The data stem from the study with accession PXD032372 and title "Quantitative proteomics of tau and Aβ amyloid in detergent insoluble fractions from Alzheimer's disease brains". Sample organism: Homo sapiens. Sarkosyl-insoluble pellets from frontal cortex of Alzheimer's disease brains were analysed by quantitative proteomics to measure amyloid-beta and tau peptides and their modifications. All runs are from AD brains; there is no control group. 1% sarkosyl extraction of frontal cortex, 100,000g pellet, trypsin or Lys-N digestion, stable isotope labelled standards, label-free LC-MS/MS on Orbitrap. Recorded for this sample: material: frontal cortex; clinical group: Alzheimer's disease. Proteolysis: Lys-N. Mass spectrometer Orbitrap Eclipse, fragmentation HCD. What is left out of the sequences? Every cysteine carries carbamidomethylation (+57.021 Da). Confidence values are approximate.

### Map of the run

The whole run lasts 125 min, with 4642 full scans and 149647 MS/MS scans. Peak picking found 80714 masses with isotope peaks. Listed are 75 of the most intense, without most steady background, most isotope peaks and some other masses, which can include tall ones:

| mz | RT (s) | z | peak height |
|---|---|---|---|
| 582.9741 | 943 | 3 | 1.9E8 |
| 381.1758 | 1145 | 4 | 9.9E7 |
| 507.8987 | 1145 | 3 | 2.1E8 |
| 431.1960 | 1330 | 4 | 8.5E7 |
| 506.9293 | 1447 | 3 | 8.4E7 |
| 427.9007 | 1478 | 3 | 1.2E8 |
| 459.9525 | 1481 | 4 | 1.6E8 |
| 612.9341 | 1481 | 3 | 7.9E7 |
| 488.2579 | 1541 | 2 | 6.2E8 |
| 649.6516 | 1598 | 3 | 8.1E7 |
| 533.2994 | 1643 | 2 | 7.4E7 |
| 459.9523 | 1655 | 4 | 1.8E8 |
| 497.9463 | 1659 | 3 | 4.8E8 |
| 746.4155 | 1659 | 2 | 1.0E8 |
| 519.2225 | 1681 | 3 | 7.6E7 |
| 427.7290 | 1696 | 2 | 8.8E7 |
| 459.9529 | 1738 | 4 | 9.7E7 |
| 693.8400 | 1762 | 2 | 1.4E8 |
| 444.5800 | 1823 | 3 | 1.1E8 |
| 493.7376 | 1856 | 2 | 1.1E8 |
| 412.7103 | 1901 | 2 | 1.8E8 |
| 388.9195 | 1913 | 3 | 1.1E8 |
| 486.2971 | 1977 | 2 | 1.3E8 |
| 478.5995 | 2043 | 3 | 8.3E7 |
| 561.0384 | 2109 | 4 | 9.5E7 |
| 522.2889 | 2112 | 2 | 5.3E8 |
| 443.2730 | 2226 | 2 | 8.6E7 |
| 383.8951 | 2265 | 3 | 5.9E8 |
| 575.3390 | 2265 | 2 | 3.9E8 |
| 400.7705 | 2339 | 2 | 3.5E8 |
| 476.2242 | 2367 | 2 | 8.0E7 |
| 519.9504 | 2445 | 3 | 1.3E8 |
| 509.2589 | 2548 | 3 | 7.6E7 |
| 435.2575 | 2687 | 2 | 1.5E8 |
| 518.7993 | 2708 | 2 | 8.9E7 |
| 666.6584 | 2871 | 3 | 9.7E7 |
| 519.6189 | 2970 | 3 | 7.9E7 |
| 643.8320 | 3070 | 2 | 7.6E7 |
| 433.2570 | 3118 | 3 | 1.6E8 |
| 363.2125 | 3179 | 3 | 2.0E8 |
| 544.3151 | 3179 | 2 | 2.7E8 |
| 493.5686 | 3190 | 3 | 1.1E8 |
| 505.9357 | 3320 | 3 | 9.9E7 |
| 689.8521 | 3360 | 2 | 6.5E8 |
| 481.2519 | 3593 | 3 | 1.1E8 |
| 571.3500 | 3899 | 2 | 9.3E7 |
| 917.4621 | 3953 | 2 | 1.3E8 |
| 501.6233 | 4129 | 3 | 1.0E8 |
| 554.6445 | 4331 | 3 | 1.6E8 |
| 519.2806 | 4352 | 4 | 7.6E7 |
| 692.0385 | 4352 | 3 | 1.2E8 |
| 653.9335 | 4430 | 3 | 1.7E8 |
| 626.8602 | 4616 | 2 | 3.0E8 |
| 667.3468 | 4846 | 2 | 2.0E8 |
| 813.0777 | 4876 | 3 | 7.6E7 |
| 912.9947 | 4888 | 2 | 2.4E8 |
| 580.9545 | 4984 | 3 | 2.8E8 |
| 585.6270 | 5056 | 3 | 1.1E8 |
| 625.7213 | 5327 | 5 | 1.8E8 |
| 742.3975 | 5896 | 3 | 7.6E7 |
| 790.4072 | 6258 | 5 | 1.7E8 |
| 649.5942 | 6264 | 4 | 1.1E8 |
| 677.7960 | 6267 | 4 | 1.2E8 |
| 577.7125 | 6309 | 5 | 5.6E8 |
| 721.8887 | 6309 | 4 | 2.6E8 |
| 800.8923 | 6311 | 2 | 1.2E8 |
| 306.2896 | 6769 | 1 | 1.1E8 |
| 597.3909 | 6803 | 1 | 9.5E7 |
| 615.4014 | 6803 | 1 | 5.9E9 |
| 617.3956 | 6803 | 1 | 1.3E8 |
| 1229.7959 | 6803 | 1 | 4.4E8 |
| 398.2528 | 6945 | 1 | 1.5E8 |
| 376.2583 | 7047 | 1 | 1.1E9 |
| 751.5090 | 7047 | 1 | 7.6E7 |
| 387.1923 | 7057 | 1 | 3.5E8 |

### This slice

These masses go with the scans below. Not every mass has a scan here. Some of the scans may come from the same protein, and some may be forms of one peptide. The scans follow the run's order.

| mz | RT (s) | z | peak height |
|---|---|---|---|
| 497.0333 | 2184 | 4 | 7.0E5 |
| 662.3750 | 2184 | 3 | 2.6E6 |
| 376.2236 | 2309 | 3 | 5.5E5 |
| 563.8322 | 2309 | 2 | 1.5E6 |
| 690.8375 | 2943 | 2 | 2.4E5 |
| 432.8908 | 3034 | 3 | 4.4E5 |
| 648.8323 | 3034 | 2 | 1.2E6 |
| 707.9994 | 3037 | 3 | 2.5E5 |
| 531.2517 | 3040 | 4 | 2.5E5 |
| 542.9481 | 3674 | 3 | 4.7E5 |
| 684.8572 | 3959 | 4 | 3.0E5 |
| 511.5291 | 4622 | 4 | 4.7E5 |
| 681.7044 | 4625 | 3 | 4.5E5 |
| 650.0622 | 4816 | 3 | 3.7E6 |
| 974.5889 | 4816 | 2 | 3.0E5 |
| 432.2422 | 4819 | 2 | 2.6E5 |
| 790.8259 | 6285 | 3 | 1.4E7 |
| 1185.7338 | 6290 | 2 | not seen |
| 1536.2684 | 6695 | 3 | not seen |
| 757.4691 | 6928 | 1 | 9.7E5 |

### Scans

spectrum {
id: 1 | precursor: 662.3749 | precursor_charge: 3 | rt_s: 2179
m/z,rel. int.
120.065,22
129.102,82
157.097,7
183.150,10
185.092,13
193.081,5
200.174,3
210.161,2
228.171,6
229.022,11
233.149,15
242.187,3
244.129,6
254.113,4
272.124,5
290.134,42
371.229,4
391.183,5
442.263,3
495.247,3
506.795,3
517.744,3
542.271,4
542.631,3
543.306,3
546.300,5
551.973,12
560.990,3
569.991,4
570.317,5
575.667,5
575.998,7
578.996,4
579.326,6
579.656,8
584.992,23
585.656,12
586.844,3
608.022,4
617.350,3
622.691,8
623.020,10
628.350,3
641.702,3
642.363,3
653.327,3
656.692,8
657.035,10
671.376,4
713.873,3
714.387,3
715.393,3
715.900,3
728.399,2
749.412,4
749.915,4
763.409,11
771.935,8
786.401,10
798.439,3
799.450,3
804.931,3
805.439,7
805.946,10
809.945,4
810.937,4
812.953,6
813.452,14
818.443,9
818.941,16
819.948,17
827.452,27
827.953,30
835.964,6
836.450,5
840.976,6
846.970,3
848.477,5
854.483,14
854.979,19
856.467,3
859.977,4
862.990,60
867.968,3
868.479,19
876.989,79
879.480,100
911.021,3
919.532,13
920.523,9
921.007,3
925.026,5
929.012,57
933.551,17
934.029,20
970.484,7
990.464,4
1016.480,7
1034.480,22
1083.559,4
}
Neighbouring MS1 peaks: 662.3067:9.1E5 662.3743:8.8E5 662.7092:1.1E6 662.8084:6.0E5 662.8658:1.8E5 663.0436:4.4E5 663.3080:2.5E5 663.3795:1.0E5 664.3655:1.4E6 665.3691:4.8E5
Best candidate: KVSQLQERTGRTAPTVIT
Confidence: 99%
Not ruled out: nothing close
Peaks accounted for: 879.480: y16^2 | 876.989: b16^2 | 929.012: y17^2 | 827.953: b15^2 M+1 | 827.452: b15^2 | 120.065: y1 | 868.479: b16-NH3^2 | 818.941: b15-NH3^2 | 233.149: y2 | 813.452: b7 | 818.443: b15-H2O^2 | 771.935: y14^2 | 228.171: b2 | 835.964: y15^2 | 925.026: b17-NH3^2 | 715.900: y13^2 M+1 | 642.363: b11^2 | 200.174: a2 | 586.844: y11^2 | 715.393: y13^2 | 728.399: b13^2 | 210.161: b2-H2O
Likely interfering peptide: KLEATQDM[Oxidation]TPSS/2 at m/z 662.31, with 193.081: y2 | 242.187: b2 | 290.134: y3 | 371.229: b3 | 391.183: y4 | 442.263: b4 | 671.376: b6 | 786.401: b7 | 1034.480: b9

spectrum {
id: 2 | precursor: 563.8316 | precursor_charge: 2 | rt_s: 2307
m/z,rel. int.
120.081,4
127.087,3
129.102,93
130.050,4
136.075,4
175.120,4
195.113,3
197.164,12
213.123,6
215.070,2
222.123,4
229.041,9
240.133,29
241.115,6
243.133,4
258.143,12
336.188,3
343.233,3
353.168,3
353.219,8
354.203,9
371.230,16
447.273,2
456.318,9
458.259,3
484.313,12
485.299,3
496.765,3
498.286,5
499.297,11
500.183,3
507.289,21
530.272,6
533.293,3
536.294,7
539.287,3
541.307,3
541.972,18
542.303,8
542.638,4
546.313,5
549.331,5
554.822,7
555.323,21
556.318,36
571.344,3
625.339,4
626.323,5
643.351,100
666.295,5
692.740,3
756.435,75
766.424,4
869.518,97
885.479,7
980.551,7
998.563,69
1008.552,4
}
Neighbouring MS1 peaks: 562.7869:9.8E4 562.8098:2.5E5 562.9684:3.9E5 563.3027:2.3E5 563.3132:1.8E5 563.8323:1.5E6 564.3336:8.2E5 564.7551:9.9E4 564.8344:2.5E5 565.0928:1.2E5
Best candidate: KELLSGPNRL
Confidence: 99%
Not ruled out: nothing close
Peaks accounted for: 643.351: y6 | 869.518: y8 | 756.435: y7 | 998.563: y9 | 556.318: y5 | 240.133: b2-H2O | 555.323: precursor-NH3^2 | 371.230: b3 | 258.143: b2 | 484.313: b4 | 499.297: y4 | 354.203: b3-NH3 | 456.318: a4 | 353.219: b3-H2O | 980.551: y9-H2O | 554.822: precursor-H2O^2 | 241.115: b2-NH3 | 626.323: y6-NH3 | 498.286: b9^2 | 243.133: internal-EL | 625.339: y6-H2O | 343.233: a3 | 539.287: y5-NH3 | 571.344: b5

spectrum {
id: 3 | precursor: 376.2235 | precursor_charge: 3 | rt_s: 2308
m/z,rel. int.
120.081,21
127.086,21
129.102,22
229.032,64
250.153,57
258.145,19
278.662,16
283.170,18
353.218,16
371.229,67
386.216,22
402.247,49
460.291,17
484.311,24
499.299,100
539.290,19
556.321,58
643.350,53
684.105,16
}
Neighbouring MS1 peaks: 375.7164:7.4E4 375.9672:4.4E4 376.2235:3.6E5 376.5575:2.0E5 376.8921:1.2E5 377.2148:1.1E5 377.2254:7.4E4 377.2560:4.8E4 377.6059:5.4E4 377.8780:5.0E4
The same neutral mass as scan 2, at another charge and at about the same time. Recurring here: that scan's b2, b3, b4, y4, y5 and y6.
Best candidate: KELLSGPNRL
Confidence: 99%
Not ruled out: nothing close
Peaks accounted for: 499.299: y4 | 371.229: b3 | 556.321: y5 | 250.153: y4^2 | 643.350: y6 | 402.247: y3 | 484.311: b4 | 258.145: b2 | 539.290: y5-NH3 | 353.218: b3-H2O | 278.662: y5^2

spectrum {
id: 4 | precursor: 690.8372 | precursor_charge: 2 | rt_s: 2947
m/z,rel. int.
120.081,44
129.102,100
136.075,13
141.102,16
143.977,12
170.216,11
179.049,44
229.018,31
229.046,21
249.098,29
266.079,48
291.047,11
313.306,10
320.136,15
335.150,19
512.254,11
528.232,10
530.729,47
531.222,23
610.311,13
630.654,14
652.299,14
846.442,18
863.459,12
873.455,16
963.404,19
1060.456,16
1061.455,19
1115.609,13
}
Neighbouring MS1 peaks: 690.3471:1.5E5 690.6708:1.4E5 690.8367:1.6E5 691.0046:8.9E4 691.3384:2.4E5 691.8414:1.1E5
Best candidate: KSTVLQSELESC
Confidence: 90%
Not ruled out: nothing close
Peaks accounted for: 266.079: y2 | 179.049: y1 | 873.455: b8 | 1115.609: b10

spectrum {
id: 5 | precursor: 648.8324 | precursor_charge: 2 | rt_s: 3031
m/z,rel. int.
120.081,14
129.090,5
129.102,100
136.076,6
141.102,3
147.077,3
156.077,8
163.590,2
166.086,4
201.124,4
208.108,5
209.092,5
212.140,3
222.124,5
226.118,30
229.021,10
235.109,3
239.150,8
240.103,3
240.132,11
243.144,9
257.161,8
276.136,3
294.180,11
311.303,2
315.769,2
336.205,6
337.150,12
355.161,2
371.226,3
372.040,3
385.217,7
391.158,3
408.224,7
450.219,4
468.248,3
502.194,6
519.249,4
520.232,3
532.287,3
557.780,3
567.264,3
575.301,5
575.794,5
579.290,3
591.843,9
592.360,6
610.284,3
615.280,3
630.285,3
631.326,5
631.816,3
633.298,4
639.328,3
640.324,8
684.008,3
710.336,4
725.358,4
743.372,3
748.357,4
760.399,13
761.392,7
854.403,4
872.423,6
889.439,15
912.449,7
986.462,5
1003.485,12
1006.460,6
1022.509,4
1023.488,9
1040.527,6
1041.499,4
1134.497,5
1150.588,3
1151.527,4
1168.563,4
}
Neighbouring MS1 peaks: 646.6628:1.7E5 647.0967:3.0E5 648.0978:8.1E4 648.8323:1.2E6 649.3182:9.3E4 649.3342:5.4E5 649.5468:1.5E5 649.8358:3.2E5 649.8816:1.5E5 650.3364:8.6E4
Best candidate: KQQFDLENKF
Confidence: 99%
Not ruled out: nothing close
Peaks accounted for: 889.439: b7 | 120.081: Imm-F | 760.399: b6 | 1003.485: b8 | 240.132: b2-NH3 | 294.180: y2 | 257.161: b2 | 640.324: precursor-NH3^2 | 239.150: b2-H2O | 408.224: y3 | 912.449: y7 | 385.217: b3 | 986.462: b8-NH3 | 1151.527: y9-NH3 | 1168.563: y9 | 748.357: y6-NH3 | 166.086: y1 | 630.285: b5-NH3 | 743.372: b6-NH3 | 557.780: b9-NH3^2 | 532.287: b4 | 391.158: internal-QFD

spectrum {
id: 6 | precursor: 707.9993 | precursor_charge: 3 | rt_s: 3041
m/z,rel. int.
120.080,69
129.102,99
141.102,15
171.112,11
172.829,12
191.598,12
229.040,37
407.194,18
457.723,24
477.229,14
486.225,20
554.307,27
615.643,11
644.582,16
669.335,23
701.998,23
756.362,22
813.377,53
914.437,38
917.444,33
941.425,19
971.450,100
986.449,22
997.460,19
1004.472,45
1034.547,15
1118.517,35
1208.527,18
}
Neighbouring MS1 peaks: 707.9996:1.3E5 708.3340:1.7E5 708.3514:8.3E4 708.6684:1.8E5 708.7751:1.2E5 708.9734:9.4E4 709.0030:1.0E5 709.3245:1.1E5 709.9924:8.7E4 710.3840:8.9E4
Best candidate: KLSLCGEESFGTGSDHIRE
Confidence: 99%
Not ruled out: nothing close
Peaks accounted for: 971.450: y9 | 120.080: Imm-F | 813.377: y7 | 1004.472: b9 | 914.437: y8 | 1118.517: y10 | 917.444: b8 | 554.307: y4 | 457.723: y8^2 | 701.998: precursor-H2O^3 | 669.335: y5 | 986.449: b9-H2O | 756.362: y6 | 486.225: y9^2 | 997.460: y18^2 | 407.194: y7^2 | 477.229: y9-H2O^2

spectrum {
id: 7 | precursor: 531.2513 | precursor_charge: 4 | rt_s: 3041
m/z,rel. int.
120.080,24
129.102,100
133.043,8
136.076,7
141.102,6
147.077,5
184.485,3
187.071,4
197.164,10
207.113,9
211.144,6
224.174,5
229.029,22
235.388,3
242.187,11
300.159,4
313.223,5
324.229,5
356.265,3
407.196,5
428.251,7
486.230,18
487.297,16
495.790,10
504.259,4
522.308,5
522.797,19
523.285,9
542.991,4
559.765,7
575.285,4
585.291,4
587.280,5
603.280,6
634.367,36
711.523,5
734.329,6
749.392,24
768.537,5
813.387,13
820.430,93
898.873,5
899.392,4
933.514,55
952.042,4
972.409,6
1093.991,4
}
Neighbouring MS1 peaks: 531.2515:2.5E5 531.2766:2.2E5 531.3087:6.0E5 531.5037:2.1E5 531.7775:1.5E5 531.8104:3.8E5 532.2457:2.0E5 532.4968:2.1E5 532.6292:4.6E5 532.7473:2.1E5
Same neutral mass as scan 6, in a different charge state and at about the same time. Recurring here: that scan's y7, y7^2 and y9^2.
Best candidate: KLSLCGEESFGTGSDHIRE
Confidence: 90%
Not ruled out: nothing close
Peaks accounted for: 120.080: Imm-F | 486.230: y9^2 | 813.387: y7 | 242.187: b2 | 133.043: Imm-C(cam) | 559.765: y10^2 | 603.280: y11^2 | 224.174: b2-H2O | 407.196: y7^2
Likely interfering peptide: KLADFGLARA/2 at m/z 531.31, with 313.223: b3 | 428.251: b4 | 487.297: y5 | 634.367: y6 | 749.392: y7 | 820.430: y8 | 933.514: y9

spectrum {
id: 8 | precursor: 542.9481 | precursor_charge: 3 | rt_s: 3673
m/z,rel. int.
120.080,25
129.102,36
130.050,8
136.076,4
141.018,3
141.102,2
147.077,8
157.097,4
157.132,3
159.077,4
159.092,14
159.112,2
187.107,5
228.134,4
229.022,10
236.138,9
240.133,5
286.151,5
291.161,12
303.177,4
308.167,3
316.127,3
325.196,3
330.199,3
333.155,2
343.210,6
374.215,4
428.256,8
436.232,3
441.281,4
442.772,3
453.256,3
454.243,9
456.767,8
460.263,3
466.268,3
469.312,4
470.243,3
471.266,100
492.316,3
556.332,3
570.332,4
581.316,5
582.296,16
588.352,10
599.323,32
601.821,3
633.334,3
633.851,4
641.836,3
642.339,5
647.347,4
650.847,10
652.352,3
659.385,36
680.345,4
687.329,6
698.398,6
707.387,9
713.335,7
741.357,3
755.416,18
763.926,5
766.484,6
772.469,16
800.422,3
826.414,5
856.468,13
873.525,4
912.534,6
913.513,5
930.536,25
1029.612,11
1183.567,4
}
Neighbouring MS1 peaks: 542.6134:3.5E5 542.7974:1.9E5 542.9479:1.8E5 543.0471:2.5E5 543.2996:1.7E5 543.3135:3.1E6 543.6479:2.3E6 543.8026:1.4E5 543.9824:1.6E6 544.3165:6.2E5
Best candidate: KQSVEDILKDHWQ isolated at M+1
Confidence: 99%
Not ruled out: nothing close
Peaks accounted for: 120.080: b2-H2O^2 | 159.092: Imm-W | 130.050: y1-NH3 | 147.077: y1 | 713.335: y5 | 687.329: b6 | 826.414: y6 | 642.339: y10^2 M+1 | 913.513: b8 | 240.133: b2-NH3 | 1183.567: y9 | 647.347: b11^2 | 641.836: y10^2 | 800.422: b7 | 316.127: y2-NH3 | 333.155: y2

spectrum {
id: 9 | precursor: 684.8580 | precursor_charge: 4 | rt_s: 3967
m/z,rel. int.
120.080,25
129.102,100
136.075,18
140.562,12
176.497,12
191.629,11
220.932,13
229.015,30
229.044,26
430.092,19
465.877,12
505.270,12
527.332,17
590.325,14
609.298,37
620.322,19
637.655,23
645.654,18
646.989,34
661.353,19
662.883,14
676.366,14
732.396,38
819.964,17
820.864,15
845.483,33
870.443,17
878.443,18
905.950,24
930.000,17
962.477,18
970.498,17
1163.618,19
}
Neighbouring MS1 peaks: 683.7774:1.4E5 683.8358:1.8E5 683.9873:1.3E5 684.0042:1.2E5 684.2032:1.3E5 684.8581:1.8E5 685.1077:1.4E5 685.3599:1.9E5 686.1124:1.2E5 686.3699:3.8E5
Best candidate: KSYENQKPPFDAKNPFLAAVTTNR
Confidence: 60%
Not ruled out: something unlisted, 40%
Peaks accounted for: 732.396: y7 | 845.483: y8 | 120.080: Imm-F | 620.322: y17^3 | 661.353: y6 | 878.443: b7 | 136.075: Imm-Y | 930.000: y17^2 | 590.325: y5

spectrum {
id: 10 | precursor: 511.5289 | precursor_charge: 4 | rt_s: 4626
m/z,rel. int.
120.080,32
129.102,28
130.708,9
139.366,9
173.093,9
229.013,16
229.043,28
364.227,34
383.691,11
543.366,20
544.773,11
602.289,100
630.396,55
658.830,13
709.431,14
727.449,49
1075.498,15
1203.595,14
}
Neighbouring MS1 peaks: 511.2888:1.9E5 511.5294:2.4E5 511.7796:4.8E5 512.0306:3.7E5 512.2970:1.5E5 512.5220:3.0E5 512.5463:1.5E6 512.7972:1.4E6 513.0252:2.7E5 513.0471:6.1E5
Best candidate: KEQRLNFGDDIPSALRIA
Confidence: 90%
Not ruled out: nothing close
Peaks accounted for: 602.289: b10^2 | 630.396: y6 | 727.449: y7 | 364.227: y7^2 | 120.080: Imm-F | 543.366: y5 | 709.431: y7-H2O | 1203.595: b10 | 658.830: b11^2 | 544.773: b9^2

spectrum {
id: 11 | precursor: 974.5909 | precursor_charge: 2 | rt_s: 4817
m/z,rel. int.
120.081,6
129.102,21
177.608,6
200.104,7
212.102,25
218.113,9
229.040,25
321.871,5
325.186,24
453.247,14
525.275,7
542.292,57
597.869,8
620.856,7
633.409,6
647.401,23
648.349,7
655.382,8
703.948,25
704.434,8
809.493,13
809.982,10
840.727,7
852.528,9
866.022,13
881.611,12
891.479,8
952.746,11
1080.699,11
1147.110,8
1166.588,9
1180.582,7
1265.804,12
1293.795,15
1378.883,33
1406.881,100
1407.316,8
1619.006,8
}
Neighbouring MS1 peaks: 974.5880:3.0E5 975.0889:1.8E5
Best candidate: KLLGRVTIAQGGVLPNIQA
Confidence: 90%
Not ruled out: nothing close
Peaks accounted for: 1406.881: b14 | 542.292: y5 | 1378.883: a14 | 703.948: b14^2 | 212.102: internal-PN | 325.186: internal-LPN | 647.401: b13^2 | 1293.795: b13 | 453.247: internal-PNIQ | 809.493: b16^2 | 1265.804: a13 | 1080.699: b10 | 218.113: y2 | 597.869: b12^2 | 655.382: y6 | 200.104: y2-H2O

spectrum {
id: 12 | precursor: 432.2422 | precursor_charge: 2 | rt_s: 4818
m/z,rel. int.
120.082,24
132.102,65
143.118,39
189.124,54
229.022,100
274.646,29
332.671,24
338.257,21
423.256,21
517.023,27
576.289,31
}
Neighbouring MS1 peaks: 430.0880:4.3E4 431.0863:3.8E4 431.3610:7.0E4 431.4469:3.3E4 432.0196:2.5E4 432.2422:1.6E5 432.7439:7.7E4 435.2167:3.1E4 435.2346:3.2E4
Best candidate: KNWFVGL
Confidence: 80%
Not ruled out: something unlisted, 20%
Peaks accounted for: 132.102: y1 | 189.124: y2 | 576.289: b4 | 120.082: Imm-F

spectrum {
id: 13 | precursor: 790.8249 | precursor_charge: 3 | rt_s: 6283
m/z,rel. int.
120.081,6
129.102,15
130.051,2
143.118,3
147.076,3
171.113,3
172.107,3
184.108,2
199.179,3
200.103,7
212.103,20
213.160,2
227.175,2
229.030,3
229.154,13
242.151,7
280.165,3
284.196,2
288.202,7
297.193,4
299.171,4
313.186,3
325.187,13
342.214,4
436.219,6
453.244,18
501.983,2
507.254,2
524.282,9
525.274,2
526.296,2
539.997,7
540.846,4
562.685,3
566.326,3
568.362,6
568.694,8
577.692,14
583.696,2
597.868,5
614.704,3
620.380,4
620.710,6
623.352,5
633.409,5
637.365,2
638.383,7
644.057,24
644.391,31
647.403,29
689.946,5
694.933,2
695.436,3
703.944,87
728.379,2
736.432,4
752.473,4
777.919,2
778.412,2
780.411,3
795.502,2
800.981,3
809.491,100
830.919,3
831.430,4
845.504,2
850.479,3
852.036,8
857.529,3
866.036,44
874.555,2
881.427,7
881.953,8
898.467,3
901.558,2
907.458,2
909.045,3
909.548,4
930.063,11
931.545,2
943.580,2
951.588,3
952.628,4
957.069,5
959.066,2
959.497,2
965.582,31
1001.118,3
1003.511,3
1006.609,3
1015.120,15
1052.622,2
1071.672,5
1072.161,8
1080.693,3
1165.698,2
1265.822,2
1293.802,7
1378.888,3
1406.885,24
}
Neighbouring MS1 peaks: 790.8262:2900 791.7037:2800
Relative to scan 11, this peptide measures about 422.29 Da heavier. Shared peaks include scan 11's b10, b12^2, b13, b13^2, b14, b14^2 and b16^2.
Best candidate: KLLGRVTIAQGGVLPNIQAVLLP
Confidence: 99%
Not ruled out: nothing close
Peaks accounted for: 809.491: b16^2 | 703.944: b14^2 | 866.036: b17^2 | 965.582: b19^2 | 647.403: b13^2 | 1406.885: b14 | 212.103: internal-PN | 453.244: internal-PNIQ | 1015.120: b20^2 | 229.154: y2 | 325.187: internal-LPN | 930.063: b18^2 | 524.282: internal-PNIQA | 200.103: internal-AQ | 1293.802: b13 | 242.151: internal-IQ | 597.868: b12^2 | 623.352: internal-PNIQAV | 957.069: b19-NH3^2 | 299.171: internal-QAV | 952.628: b9 | 540.846: b10^2 | 752.473: b15^2 | 695.436: b14-NH3^2 | 1080.693: b10 | 143.118: internal-LG-CO | 172.107: internal-AQ-CO | 1378.888: a14 | 199.179: internal-LL-CO | 857.529: b17-NH3^2 | 800.981: b16-NH3^2 | 1006.609: b20-NH3^2 | 171.113: internal-LG | 313.186: internal-IAQ | 694.933: b14-H2O^2 | 184.108: internal-PN-CO | 227.175: internal-LL | 213.160: internal-VL | 284.196: internal-LLG

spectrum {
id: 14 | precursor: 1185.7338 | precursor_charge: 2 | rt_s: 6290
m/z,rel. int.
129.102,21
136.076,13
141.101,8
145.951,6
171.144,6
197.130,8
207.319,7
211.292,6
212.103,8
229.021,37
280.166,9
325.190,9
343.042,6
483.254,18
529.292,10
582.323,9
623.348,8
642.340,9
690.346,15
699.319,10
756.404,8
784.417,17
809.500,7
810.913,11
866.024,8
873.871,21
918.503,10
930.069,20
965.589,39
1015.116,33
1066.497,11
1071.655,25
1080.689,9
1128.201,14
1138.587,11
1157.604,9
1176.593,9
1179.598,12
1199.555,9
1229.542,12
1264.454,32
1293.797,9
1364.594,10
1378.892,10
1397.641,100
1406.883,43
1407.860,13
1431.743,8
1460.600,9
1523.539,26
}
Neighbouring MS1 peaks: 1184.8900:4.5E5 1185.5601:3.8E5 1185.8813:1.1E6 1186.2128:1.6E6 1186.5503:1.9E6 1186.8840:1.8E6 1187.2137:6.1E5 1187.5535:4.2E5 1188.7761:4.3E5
Same neutral mass as scan 13, at another charge and at about the same time. Recurring here: that scan's b10, b13, b14, b16^2, b17^2, b18^2, b19^2 and b20^2.
Best candidate: KLLGRVTIAQGGVLPNIQAVLLP
Confidence: 90%
Not ruled out: nothing close
Peaks accounted for: 1406.883: b14 | 965.589: b19^2 | 1015.116: b20^2 | 1071.655: b21^2 | 930.069: b18^2 | 1128.201: b22^2 | 1378.892: a14 | 1293.797: b13 | 1080.689: b10 | 325.190: internal-LPN | 866.024: b17^2 | 623.348: internal-PNIQAV | 809.500: b16^2

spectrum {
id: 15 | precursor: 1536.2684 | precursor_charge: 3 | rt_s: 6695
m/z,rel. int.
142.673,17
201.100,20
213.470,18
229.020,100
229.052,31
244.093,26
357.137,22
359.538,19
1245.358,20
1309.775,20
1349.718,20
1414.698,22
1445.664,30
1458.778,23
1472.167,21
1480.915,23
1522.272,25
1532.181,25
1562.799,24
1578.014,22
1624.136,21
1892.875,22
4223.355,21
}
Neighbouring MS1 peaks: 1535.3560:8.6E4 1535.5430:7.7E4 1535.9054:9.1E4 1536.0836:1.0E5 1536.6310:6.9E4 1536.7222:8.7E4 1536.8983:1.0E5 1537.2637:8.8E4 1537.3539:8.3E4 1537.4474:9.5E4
Best candidate: unassigned

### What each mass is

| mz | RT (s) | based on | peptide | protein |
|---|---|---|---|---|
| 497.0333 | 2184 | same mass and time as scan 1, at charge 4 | KVSQLQERTGRTAPTVIT | PGM1 |
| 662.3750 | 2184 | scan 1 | KVSQLQERTGRTAPTVIT | PGM1 |
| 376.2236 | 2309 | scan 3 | KELLSGPNRL | PGM1 |
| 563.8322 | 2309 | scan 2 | KELLSGPNRL | PGM1 |
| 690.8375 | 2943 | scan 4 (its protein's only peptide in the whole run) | KSTVLQSELESC | RABGGTA (rests on one peptide) |
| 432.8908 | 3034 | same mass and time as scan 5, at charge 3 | KQQFDLENKF | PGM1 |
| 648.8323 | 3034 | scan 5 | KQQFDLENKF | PGM1 |
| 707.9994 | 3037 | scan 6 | KLSLCGEESFGTGSDHIRE | PGM1 |
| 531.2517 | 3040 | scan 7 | KLSLCGEESFGTGSDHIRE | PGM1 |
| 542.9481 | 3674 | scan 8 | KQSVEDILKDHWQ isolated at M+1 | PGM1 |
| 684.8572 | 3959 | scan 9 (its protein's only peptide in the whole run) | KSYENQKPPFDAKNPFLAAVTTNR (uncertain) | POR, if the peptide is right (rests on one peptide) |
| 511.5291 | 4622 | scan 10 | KEQRLNFGDDIPSALRIA | STUB1 |
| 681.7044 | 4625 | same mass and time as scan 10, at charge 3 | KEQRLNFGDDIPSALRIA | STUB1 |
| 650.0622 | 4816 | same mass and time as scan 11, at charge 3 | KLLGRVTIAQGGVLPNIQA | H2AC25 (or a close relative) |
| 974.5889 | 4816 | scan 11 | KLLGRVTIAQGGVLPNIQA | H2AC25 (or a close relative) |
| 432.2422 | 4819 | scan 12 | KNWFVGL (uncertain) | FGF1, if the peptide is right |
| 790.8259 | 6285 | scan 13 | KLLGRVTIAQGGVLPNIQAVLLP | H2AC25 (or a close relative) |
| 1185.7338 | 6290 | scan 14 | KLLGRVTIAQGGVLPNIQAVLLP | H2AC25 (or a close relative) |
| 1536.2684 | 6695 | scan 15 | not assigned | - |
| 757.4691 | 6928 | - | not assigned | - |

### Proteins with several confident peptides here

- Scans 1, 2, 3, 5, 6, 7 and 8: 5 peptides of Phosphoglucomutase-1 (PGM1, P36871). These scans cover residues 172-181, 209-218, 370-388, 406-418 and 545-562 of its 562 residues.
- Scans 11, 13 and 14: 2 peptides of Histone H2A type 3 (H2AC25, Q7L7L0). These scans cover residues 96-118 of its 130 residues. Each could also come from a close relative.